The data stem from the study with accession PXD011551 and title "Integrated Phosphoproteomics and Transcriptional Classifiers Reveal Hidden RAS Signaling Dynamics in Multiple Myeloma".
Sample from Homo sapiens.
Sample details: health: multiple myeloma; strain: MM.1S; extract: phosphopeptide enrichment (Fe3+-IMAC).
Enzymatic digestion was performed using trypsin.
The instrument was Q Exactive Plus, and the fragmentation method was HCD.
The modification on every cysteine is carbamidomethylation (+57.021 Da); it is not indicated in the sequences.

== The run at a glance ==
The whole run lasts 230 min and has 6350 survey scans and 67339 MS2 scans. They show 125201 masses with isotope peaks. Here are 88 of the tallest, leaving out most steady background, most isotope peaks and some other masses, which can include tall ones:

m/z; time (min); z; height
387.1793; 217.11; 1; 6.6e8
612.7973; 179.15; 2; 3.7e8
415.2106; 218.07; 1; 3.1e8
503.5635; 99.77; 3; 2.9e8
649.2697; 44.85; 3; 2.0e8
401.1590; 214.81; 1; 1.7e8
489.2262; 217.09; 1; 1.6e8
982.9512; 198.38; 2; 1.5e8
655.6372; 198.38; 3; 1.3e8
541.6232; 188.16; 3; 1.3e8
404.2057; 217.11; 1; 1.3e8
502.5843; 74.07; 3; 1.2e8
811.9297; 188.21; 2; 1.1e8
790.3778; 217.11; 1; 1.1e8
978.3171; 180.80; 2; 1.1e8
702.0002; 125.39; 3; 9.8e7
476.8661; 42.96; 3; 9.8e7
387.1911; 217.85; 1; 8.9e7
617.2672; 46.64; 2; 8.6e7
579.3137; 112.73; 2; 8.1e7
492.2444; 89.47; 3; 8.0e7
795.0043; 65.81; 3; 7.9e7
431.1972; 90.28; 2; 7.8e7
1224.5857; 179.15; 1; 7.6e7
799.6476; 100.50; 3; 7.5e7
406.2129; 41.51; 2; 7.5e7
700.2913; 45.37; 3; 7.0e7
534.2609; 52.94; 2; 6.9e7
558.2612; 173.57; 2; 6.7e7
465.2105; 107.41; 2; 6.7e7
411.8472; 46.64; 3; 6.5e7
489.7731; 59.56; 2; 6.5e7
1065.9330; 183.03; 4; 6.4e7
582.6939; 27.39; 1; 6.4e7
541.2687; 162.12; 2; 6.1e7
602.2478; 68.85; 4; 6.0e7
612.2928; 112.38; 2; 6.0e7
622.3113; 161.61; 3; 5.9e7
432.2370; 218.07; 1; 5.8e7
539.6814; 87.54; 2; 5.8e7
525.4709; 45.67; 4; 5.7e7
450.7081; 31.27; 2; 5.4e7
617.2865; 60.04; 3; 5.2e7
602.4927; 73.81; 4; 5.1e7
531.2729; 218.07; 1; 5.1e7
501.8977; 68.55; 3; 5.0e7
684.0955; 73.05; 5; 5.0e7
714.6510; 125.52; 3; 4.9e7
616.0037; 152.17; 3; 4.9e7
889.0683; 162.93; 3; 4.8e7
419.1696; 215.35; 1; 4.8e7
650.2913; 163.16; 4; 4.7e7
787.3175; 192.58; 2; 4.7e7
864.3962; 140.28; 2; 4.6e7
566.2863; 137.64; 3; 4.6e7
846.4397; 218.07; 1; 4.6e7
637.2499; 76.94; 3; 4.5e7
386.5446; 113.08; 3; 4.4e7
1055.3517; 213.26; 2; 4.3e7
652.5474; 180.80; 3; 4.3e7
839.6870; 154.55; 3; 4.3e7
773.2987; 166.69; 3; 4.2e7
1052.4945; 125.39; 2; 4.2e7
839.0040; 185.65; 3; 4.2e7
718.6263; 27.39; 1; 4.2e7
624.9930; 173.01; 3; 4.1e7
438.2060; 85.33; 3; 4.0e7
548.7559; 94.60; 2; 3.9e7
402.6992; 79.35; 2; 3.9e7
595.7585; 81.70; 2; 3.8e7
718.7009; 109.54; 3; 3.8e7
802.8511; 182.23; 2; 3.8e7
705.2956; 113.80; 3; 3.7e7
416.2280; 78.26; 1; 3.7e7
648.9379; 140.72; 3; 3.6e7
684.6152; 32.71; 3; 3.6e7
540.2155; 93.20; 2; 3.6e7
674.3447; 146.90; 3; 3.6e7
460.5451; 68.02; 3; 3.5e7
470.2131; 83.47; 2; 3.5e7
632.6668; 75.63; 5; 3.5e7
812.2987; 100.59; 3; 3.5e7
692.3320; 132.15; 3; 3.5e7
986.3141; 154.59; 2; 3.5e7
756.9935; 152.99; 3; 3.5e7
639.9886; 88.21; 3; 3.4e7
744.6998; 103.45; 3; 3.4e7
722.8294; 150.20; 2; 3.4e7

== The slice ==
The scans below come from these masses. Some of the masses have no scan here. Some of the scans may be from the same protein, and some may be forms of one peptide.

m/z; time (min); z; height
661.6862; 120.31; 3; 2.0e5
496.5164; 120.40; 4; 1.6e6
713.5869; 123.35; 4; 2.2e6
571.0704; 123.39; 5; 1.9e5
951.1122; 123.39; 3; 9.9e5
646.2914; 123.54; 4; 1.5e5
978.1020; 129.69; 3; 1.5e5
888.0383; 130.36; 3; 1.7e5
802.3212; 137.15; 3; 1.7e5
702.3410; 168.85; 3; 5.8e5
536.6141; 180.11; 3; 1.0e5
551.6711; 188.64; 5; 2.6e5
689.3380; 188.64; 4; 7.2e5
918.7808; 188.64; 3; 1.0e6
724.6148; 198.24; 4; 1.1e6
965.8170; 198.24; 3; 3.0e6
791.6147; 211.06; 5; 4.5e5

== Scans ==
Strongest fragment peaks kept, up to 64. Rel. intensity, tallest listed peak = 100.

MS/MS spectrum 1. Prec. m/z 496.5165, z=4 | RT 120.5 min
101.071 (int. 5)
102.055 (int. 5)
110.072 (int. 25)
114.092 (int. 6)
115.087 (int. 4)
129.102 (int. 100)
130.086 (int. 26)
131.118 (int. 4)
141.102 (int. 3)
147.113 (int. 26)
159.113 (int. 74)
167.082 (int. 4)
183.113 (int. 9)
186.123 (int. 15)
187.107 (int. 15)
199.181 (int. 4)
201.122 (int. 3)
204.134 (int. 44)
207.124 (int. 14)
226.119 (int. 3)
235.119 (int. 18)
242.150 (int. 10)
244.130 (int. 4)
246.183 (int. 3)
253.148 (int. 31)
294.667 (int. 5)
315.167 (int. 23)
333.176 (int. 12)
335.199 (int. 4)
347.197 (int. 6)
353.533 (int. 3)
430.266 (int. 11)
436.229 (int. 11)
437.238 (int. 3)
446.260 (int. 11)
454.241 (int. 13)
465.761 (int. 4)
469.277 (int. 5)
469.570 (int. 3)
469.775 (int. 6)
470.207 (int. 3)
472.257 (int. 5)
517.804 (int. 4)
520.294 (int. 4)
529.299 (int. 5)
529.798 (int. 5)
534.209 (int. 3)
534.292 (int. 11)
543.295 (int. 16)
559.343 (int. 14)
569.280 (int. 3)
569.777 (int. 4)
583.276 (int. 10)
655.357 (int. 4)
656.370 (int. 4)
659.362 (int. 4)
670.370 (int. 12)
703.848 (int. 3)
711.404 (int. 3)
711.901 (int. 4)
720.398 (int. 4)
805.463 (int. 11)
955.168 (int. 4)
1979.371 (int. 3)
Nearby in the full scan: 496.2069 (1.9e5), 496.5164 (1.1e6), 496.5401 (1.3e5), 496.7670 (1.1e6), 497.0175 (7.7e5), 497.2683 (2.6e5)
Peptide call: EVRS[Phospho]PTKAPHLQLIEGK - 90%; EVRSPT[Phospho]KAPHLQLIEGK - 10%
From: Band 4.1-like protein 2 (EPB41L2, O43491)
Marked peaks for the first candidate: immonium Q 101.071, a1 102.055, immonium H 110.072, y1-H2O 129.102, y1-NH3 130.086, y1 147.113, y2-H2O 186.123, y2-NH3 187.107, a2 201.122, y2 204.134, y3-H2O 315.167, y3 333.176, y6-H2O²⁺ 335.199, y4 446.260, b4-H3PO4 454.241, y8²⁺ 469.277, y8²⁺ iso1 469.775, y9²⁺ 517.804, b4-H2O 534.209, b10-H3PO4²⁺ 543.295, y5 559.343, b10-H2O²⁺ 583.276, y6-NH3 670.370, b12-H2O²⁺ 703.848

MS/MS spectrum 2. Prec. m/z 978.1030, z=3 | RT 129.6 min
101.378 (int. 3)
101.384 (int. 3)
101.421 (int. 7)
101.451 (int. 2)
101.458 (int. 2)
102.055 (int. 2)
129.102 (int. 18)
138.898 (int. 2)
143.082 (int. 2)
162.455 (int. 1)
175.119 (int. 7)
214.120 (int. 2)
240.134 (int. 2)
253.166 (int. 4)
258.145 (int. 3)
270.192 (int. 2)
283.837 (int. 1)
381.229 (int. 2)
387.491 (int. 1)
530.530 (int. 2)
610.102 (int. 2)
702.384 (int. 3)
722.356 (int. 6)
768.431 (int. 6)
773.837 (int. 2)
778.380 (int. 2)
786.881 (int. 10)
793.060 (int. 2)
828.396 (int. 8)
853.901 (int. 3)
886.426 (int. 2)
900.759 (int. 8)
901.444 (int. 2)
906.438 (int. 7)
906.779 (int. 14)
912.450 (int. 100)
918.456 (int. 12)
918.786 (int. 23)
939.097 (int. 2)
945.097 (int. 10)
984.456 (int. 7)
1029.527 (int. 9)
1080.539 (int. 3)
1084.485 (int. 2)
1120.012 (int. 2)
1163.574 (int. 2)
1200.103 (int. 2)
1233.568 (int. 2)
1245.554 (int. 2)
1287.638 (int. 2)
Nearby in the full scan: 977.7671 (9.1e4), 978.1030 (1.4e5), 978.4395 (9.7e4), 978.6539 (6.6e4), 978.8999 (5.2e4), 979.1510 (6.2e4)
Peptide call: LRGAVAAEGAS[Phospho]DT[Phospho]EREEPTESQGLAAR with an M+1 precursor - 90%
From: PHD and RING finger domain-containing protein 1 (PHRF1, Q9P1Y6)
Marked peaks: immonium E 102.055, y1 175.119, b2-NH3 253.166, b2 270.192, b4-NH3 381.229, y7 702.384, y13²⁺ 722.356, b8 768.431, y14-NH3²⁺ 778.380, y14²⁺ 786.881, y15-H3PO4²⁺ 828.396, prec-H3PO4³⁺ 945.097, y10 1029.527, b12-H3PO4 1080.539

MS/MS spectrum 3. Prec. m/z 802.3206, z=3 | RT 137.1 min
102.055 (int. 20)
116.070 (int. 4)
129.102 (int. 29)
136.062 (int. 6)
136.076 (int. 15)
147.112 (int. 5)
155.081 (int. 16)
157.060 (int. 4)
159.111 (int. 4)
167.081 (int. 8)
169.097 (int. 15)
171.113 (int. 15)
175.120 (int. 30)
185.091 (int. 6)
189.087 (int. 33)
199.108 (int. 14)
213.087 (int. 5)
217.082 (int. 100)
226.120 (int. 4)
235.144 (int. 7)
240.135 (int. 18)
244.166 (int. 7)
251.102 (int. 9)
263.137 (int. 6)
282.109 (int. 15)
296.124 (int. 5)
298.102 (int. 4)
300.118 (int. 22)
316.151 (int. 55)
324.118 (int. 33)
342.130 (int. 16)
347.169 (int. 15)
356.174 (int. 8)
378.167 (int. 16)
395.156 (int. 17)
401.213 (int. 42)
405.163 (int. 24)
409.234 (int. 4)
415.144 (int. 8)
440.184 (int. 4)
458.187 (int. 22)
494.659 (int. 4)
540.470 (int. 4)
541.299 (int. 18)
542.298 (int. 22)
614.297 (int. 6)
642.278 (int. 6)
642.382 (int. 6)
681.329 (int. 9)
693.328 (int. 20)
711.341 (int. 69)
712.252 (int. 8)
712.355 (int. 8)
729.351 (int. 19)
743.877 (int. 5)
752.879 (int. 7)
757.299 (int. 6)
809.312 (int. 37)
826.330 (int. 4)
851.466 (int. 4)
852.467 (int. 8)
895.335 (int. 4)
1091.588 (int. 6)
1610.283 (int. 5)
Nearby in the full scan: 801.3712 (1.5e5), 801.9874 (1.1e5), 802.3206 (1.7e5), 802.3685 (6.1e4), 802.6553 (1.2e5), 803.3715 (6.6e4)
Peptide call: SEVYDPSDPTGSDSSAPGSS[Phospho]PER with an M+1 precursor - 75%; SEVYDPSDPTGSDSSAPGS[Phospho]SPER with an M+1 precursor - 15%
From: PHD and RING finger domain-containing protein 1 (PHRF1, Q9P1Y6)
Marked peaks for the first candidate: immonium E 102.055, immonium Y 136.076, int. PG 155.081, int. PS-H2O 167.081, int. AP 169.097, int. PT-CO 171.113, y1 175.120, int. PS 185.091, a2 189.087, int. PT 199.108, int. DP 213.087, b2 217.082, int. APG 226.120, int. VY-CO 235.144, int. VY 263.137, int. DPS-H2O 282.109, int. DPS 300.118, b3 316.151, y7-H3PO4²⁺ 356.174, int. VYD 378.167, y3 401.213, y7²⁺ 405.163, int. DPSD 415.144, int. PTGSD 458.187, y6-H3PO4 614.297, y7-H3PO4 711.341, y6 712.252, y7 809.312

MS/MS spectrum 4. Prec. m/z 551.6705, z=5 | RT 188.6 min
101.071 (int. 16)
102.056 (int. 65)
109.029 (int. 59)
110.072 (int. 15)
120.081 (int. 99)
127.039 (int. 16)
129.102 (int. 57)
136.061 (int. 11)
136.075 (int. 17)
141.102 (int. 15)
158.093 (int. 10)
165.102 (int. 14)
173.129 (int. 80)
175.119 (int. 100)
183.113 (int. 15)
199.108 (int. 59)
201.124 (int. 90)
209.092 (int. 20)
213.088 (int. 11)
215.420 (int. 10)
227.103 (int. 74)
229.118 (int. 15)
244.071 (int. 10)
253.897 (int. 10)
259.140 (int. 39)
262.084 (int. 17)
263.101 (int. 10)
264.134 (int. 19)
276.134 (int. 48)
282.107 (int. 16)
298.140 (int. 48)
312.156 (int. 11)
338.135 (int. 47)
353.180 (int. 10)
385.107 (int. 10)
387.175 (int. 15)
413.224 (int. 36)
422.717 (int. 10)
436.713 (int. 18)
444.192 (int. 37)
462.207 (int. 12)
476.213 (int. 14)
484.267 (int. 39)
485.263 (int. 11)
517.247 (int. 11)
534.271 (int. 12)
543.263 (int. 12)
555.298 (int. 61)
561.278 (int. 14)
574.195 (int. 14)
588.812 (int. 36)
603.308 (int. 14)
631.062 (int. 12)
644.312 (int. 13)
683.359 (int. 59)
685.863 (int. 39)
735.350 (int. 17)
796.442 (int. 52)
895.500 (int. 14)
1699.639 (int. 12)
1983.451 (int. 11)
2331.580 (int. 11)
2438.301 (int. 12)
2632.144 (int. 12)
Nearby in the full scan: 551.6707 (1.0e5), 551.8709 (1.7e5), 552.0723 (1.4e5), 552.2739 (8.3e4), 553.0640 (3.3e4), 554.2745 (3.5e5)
Peptide call: TVTCVTVVEPEAPPS[Phospho]PDVLQAATHR - 99%
From: PHD and RING finger domain-containing protein 1 (PHRF1, Q9P1Y6)
Marked peaks: immonium Q 101.071, immonium E 102.056, immonium H 110.072, y1-NH3 158.093, a2 173.129, y1 175.119, b2-H2O 183.113, int. EP-CO 199.108, b2 201.124, int. EP-H2O 209.092, int. PD 213.088, int. EP 227.103, int. VE 229.118, int. TC 262.084, int. PEA 298.140, int. PDV 312.156, y3 413.224, b4-H2O 444.192, b4 462.207, y4 484.267, b5-H2O 543.263, y5 555.298, b5 561.278, int. PPS[Phospho]PD 574.195, y11-H3PO4²⁺ 588.812, b6-H2O 644.312, y6 683.359, y13-H3PO4²⁺ 685.863, y7 796.442, y8 895.500

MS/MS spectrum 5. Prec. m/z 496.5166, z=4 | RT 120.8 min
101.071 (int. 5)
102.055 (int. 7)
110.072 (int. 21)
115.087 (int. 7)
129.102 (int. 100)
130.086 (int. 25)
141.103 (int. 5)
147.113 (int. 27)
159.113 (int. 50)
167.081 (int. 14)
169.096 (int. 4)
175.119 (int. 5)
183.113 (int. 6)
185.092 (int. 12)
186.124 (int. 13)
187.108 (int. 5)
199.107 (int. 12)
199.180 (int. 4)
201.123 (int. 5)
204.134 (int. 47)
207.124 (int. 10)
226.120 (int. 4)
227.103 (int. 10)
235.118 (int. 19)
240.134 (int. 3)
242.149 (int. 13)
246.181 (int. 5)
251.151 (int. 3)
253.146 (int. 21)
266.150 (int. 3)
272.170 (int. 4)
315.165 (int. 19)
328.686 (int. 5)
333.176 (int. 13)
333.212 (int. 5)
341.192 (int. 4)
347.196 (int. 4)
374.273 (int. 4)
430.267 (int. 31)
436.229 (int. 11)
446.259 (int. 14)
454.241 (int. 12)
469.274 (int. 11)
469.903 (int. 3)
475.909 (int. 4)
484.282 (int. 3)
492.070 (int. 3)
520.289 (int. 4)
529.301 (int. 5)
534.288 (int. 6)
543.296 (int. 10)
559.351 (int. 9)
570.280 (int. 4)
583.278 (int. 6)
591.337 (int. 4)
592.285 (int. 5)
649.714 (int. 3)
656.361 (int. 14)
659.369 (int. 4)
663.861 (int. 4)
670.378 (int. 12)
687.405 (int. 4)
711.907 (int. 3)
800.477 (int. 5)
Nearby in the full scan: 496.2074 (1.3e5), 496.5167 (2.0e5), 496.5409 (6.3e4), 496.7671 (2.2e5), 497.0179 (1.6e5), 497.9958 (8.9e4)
The same precursor as scan 1 and at about the same time. Shared peaks include scan 1's y1, y2, y3, y4, y5 and y8²⁺.
Peptide call: EVRS[Phospho]PTKAPHLQLIEGK - 90%; EVRSPT[Phospho]KAPHLQLIEGK - 5%
From: Band 4.1-like protein 2 (EPB41L2, O43491)
Marked peaks for the first candidate: immonium Q 101.071, a1 102.055, immonium H 110.072, y1-H2O 129.102, y1-NH3 130.086, y1 147.113, y2-H2O 186.124, y2-NH3 187.108, a2 201.123, y2 204.134, y3-H2O 315.165, y3 333.176, y4 446.259, b4-H3PO4 454.241, y8²⁺ 469.274, b10-H3PO4²⁺ 543.296, y5 559.351, b10-H2O²⁺ 583.278, b10²⁺ 592.285, y12-NH3²⁺ 659.369, b12-H3PO4²⁺ 663.861, y6-NH3 670.378, y6 687.405, y7 800.477

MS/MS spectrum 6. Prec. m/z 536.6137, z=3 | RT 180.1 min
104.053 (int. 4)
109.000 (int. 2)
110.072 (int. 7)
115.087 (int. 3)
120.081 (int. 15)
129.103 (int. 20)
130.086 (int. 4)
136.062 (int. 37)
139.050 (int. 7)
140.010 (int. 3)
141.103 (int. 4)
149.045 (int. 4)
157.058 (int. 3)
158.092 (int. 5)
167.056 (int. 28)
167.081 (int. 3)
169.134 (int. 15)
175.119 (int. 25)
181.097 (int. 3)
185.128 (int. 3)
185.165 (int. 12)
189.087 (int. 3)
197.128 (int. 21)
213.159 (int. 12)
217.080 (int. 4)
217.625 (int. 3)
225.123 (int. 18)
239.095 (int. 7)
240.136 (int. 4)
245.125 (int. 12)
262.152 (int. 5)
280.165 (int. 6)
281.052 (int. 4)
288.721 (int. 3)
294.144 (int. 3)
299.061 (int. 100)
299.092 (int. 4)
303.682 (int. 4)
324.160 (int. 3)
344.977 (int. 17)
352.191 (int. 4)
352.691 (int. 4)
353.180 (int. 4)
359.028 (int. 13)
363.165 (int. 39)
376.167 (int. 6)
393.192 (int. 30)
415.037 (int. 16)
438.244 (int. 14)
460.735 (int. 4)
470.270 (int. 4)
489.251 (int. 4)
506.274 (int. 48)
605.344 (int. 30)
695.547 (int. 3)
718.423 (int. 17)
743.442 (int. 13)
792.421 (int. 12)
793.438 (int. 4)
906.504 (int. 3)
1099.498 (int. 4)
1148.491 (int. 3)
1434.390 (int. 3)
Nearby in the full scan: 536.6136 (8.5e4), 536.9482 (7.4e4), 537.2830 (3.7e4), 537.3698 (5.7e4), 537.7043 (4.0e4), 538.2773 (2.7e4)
Peptide call: KEPVT[Phospho]PSALVLMSR - 65%; KEPVTPS[Phospho]ALVLMSR - 25%
From: Aurora kinase B (AURKB, Q96GD4)
Marked peaks for the first candidate: immonium M 104.053, y1-NH3 158.092, y1 175.119, b2-H2O 240.136, y2-NH3 245.125, y2 262.152, y3-NH3 376.167, y3 393.192, y4-NH3 489.251, y4 506.274, y5 605.344, y6 718.423, b8-H3PO4 792.421

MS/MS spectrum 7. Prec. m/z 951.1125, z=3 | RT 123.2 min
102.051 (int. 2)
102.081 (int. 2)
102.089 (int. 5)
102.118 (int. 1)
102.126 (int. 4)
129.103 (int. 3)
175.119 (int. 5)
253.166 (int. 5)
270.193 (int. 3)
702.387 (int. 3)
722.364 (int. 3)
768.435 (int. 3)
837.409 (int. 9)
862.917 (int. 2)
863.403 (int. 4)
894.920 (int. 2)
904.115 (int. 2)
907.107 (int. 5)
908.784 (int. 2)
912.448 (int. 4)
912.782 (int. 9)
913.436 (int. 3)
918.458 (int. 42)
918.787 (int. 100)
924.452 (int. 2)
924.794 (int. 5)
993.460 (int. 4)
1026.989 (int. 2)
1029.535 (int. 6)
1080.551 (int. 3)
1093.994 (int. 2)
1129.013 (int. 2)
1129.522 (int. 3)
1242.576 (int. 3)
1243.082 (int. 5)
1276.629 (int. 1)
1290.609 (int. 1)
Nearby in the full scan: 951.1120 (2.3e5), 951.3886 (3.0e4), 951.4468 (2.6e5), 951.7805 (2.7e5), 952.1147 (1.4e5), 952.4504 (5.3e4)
Peptide call: LRGAVAAEGAS[Phospho]DTEREEPTESQGLAAR - 90%
From: PHD and RING finger domain-containing protein 1 (PHRF1, Q9P1Y6)
Marked peaks: y1 175.119, b2-NH3 253.166, b2 270.193, y7 702.387, y13²⁺ 722.364, b8 768.435, y15²⁺ 837.409, b17-H3PO4²⁺ 862.917, y16²⁺ 894.920, prec-H3PO4³⁺ 918.458, prec-H3PO4³⁺ iso1 918.787, y19-H3PO4²⁺ 993.460, y10 1029.535, b12-H3PO4 1080.551, y22-H3PO4²⁺ 1129.013, y22-H3PO4²⁺ iso1 1129.522, y25-H3PO4²⁺ 1242.576, y25-H3PO4²⁺ iso1 1243.082

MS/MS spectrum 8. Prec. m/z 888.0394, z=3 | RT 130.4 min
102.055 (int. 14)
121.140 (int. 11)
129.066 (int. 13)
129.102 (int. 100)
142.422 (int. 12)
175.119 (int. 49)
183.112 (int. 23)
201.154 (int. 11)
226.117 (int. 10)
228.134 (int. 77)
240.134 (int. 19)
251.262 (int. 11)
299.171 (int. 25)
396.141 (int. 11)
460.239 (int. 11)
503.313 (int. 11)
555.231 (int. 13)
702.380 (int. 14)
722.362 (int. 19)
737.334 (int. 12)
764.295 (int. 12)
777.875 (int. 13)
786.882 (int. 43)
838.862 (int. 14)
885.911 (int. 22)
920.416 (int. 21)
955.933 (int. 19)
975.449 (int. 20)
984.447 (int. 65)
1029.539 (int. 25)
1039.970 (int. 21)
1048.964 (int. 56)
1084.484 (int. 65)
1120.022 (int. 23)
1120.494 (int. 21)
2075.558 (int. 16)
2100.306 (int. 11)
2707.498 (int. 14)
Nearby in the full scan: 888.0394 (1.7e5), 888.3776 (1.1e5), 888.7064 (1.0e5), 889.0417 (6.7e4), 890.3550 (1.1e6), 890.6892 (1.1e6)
Relative to scan 7, this peptide measures about 189.22 Da lighter. Recurring here: that scan's y1, y10 and y13²⁺.
Peptide call: GAVAAEGAS[Phospho]DT[Phospho]EREEPTESQGLAAR - 90%
From: PHD and RING finger domain-containing protein 1 (PHRF1, Q9P1Y6)
Marked peaks: immonium E 102.055, b2 129.066, y1 175.119, b3 228.134, b4 299.171, y13²⁺ 722.362, y14-H2O²⁺ 777.875, y14²⁺ 786.882, y16-H3PO4²⁺ 885.911, y10 1029.539

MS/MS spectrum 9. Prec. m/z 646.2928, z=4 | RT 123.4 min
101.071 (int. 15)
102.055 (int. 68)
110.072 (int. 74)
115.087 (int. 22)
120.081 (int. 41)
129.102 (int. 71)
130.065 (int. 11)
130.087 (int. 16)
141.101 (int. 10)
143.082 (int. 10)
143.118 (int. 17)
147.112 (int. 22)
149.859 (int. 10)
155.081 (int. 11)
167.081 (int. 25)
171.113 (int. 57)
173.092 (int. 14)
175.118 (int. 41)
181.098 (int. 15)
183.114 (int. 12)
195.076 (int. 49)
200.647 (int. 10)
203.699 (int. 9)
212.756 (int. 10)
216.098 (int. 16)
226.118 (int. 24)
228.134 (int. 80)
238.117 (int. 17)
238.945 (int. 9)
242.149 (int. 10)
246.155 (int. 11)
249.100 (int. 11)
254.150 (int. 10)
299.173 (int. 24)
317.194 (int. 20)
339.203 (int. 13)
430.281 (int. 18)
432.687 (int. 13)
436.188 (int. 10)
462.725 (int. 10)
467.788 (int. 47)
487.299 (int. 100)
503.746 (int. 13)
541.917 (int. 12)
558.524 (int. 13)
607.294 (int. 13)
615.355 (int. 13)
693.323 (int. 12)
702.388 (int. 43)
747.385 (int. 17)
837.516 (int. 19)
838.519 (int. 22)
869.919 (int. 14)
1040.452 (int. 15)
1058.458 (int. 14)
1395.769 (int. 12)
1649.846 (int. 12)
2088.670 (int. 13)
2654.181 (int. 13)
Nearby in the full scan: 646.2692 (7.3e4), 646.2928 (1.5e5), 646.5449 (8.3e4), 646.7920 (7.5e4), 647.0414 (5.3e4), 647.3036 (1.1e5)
Relative to scan 8, the neutral mass is about 79.95 Da lighter. Shared peaks include scan 8's b3, b4 and y1.
Peptide call: GAVAAEGAS[Phospho]DTEREEPTESQGLAAR - 50%; GAVAAEGASDTEREEPT[Phospho]ESQGLAAR - 20%; GAVAAEGASDT[Phospho]EREEPTESQGLAAR - 15%
From: PHD and RING finger domain-containing protein 1 (PHRF1, Q9P1Y6)
Marked peaks for the first candidate: a2 101.071, immonium E 102.055, y1 175.118, b3 228.134, int. AVA 242.149, y2 246.155, b4 299.173, y3 317.194, y4 430.281, y5 487.299, y6 615.355, y7 702.388

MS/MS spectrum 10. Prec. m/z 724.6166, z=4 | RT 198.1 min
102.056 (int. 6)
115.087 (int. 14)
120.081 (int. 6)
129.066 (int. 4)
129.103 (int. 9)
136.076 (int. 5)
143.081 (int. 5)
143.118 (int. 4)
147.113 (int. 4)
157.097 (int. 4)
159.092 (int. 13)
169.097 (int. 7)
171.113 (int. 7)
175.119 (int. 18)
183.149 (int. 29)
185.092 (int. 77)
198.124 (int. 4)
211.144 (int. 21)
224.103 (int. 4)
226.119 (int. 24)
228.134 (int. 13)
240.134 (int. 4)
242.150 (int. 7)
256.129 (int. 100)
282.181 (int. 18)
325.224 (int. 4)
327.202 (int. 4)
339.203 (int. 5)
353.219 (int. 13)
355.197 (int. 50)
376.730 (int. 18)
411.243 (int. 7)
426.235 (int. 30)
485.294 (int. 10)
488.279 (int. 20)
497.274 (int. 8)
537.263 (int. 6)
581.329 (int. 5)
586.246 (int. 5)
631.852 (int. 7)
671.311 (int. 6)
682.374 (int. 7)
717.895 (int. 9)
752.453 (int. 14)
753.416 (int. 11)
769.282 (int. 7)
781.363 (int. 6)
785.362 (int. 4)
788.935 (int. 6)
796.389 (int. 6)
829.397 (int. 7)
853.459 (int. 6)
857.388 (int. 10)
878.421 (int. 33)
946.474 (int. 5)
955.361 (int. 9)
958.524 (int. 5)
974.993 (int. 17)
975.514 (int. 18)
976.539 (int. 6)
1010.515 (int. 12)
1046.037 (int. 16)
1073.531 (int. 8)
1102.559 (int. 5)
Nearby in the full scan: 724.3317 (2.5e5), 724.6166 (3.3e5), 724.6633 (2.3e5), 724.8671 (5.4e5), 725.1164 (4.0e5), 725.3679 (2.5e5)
Peptide call: [Acetyl]-AAAVAAPLAAGGEEAAATTSVPGS[Phospho]PGLPGRR - 99%
From: Leucine-rich repeat and calponin homology domain-containing protein 4 (LRCH4, O75427)
Marked peaks: immonium E 102.056, int. AA-CO 115.087, int. AG 129.066, int. AA 143.081, int. AV-CO 143.118, a2 157.097, int. AP 169.097, int. AV 171.113, y1 175.119, int. PL-CO 183.149, b2 185.092, int. PL 211.144, a3 228.134, int. AAP 240.134, int. AAV 242.150, b3 256.129, int. APL 282.181, a4 327.202, int. VAAP 339.203, int. AAPL 353.219, b4 355.197, y7²⁺ 376.730, y8-H3PO4²⁺ 411.243, b5 426.235, y4 485.294, y10-H3PO4²⁺ 488.279, b6 497.274, y10²⁺ 537.263, y12-H3PO4²⁺ 581.329, y13-H3PO4²⁺ 631.852, y14-H3PO4²⁺ 682.374, y15-H3PO4²⁺ 717.895, y7 752.453, y16-H3PO4²⁺ 753.416, y17-H3PO4²⁺ 788.935, y18-H3PO4²⁺ 853.459, y21-H3PO4²⁺ 974.993, y22-H3PO4²⁺ 1010.515, y23-H3PO4²⁺ 1046.037, y10 1073.531

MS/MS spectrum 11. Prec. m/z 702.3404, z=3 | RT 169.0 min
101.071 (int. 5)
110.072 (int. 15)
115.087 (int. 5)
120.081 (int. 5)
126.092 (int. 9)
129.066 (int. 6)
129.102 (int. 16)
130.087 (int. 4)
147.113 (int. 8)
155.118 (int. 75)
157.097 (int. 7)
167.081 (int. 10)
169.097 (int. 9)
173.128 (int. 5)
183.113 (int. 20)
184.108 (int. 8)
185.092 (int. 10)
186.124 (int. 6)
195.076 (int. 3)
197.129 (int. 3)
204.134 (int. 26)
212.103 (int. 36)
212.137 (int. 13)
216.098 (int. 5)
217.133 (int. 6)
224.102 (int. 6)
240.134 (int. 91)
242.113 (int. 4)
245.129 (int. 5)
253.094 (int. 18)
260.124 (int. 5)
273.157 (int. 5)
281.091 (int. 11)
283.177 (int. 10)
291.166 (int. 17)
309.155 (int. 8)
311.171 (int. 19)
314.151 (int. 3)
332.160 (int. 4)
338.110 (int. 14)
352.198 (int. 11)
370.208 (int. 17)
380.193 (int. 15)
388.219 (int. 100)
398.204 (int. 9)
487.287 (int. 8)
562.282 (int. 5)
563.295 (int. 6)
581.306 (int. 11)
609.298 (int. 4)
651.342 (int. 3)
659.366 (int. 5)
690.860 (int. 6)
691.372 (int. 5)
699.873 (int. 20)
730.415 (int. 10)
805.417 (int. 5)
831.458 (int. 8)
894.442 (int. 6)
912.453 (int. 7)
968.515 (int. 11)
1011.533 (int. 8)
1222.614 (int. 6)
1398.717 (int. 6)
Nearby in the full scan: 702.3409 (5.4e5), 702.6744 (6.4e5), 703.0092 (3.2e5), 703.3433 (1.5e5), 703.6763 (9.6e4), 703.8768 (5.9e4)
Peptide call: S[Phospho]IGASPNPFSVHTATAVPSGK - 99%
From: DNA polymerase alpha catalytic subunit (POLA1, P09884)
Marked peaks: int. GA-CO 101.071, immonium H 110.072, immonium F 120.081, int. GA 129.066, y1-H2O 129.102, y1-NH3 130.087, y1 147.113, int. SP-CO 157.097, int. SP-H2O 167.081, b2-H3PO4 183.113, int. PN-CO 184.108, int. SP 185.092, y2-H2O 186.124, int. VP 197.129, y2 204.134, int. PN 212.103, int. GAS 216.098, int. PF-CO 217.133, int. PSG-H2O 224.102, b3-H3PO4 240.134, int. PSG 242.113, int. PF 245.129, a2 253.094, y3-H2O 273.157, b2 281.091, y3 291.166, int. PNP 309.155, b4-H3PO4 311.171, int. PFS-H2O 314.151, int. PFS 332.160, b3 338.110, y4-H2O 370.208, y4 388.219, b5-H3PO4 398.204, y5 487.287, b7-H3PO4 609.298, y13²⁺ 651.342, y7 659.366, y14-H2O²⁺ 690.860, y14²⁺ 699.873, y8 730.415, y16²⁺ 805.417, y9 831.458, y10 968.515

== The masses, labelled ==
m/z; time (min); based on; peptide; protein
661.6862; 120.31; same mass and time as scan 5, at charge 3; EVRS[Phospho]PTKAPHLQLIEGK (site uncertain); EPB41L2
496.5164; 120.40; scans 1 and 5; EVRS[Phospho]PTKAPHLQLIEGK (site uncertain); EPB41L2
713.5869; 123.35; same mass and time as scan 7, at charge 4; LRGAVAAEGAS[Phospho]DTEREEPTESQGLAAR; PHRF1
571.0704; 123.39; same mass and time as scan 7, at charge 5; LRGAVAAEGAS[Phospho]DTEREEPTESQGLAAR; PHRF1
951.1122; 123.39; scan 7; LRGAVAAEGAS[Phospho]DTEREEPTESQGLAAR; PHRF1
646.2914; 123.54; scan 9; GAVAAEGAS[Phospho]DTEREEPTESQGLAAR (site uncertain); PHRF1
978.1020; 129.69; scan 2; LRGAVAAEGAS[Phospho]DT[Phospho]EREEPTESQGLAAR with an M+1 precursor; PHRF1
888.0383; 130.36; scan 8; GAVAAEGAS[Phospho]DT[Phospho]EREEPTESQGLAAR; PHRF1
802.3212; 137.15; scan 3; SEVYDPSDPTGSDSSAPGSS[Phospho]PER with an M+1 precursor (site uncertain); PHRF1
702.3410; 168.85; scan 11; S[Phospho]IGASPNPFSVHTATAVPSGK; POLA1
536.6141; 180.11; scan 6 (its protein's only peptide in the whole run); KEPVT[Phospho]PSALVLMSR (site uncertain); AURKB (rests on one peptide)
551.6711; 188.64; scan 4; TVTCVTVVEPEAPPS[Phospho]PDVLQAATHR; PHRF1
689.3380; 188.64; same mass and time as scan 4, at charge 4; TVTCVTVVEPEAPPS[Phospho]PDVLQAATHR; PHRF1
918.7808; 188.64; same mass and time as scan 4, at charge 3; TVTCVTVVEPEAPPS[Phospho]PDVLQAATHR; PHRF1
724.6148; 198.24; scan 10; [Acetyl]-AAAVAAPLAAGGEEAAATTSVPGS[Phospho]PGLPGRR; LRCH4
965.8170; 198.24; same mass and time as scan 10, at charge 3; [Acetyl]-AAAVAAPLAAGGEEAAATTSVPGS[Phospho]PGLPGRR; LRCH4
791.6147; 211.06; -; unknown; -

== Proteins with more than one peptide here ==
- Scans 2, 3, 4, 7, 8 and 9: 4 peptides of PHD and RING finger domain-containing protein 1 (PHRF1, Q9P1Y6). These scans cover residues 827-849, 905-931 and 959-983 of its 1649 residues.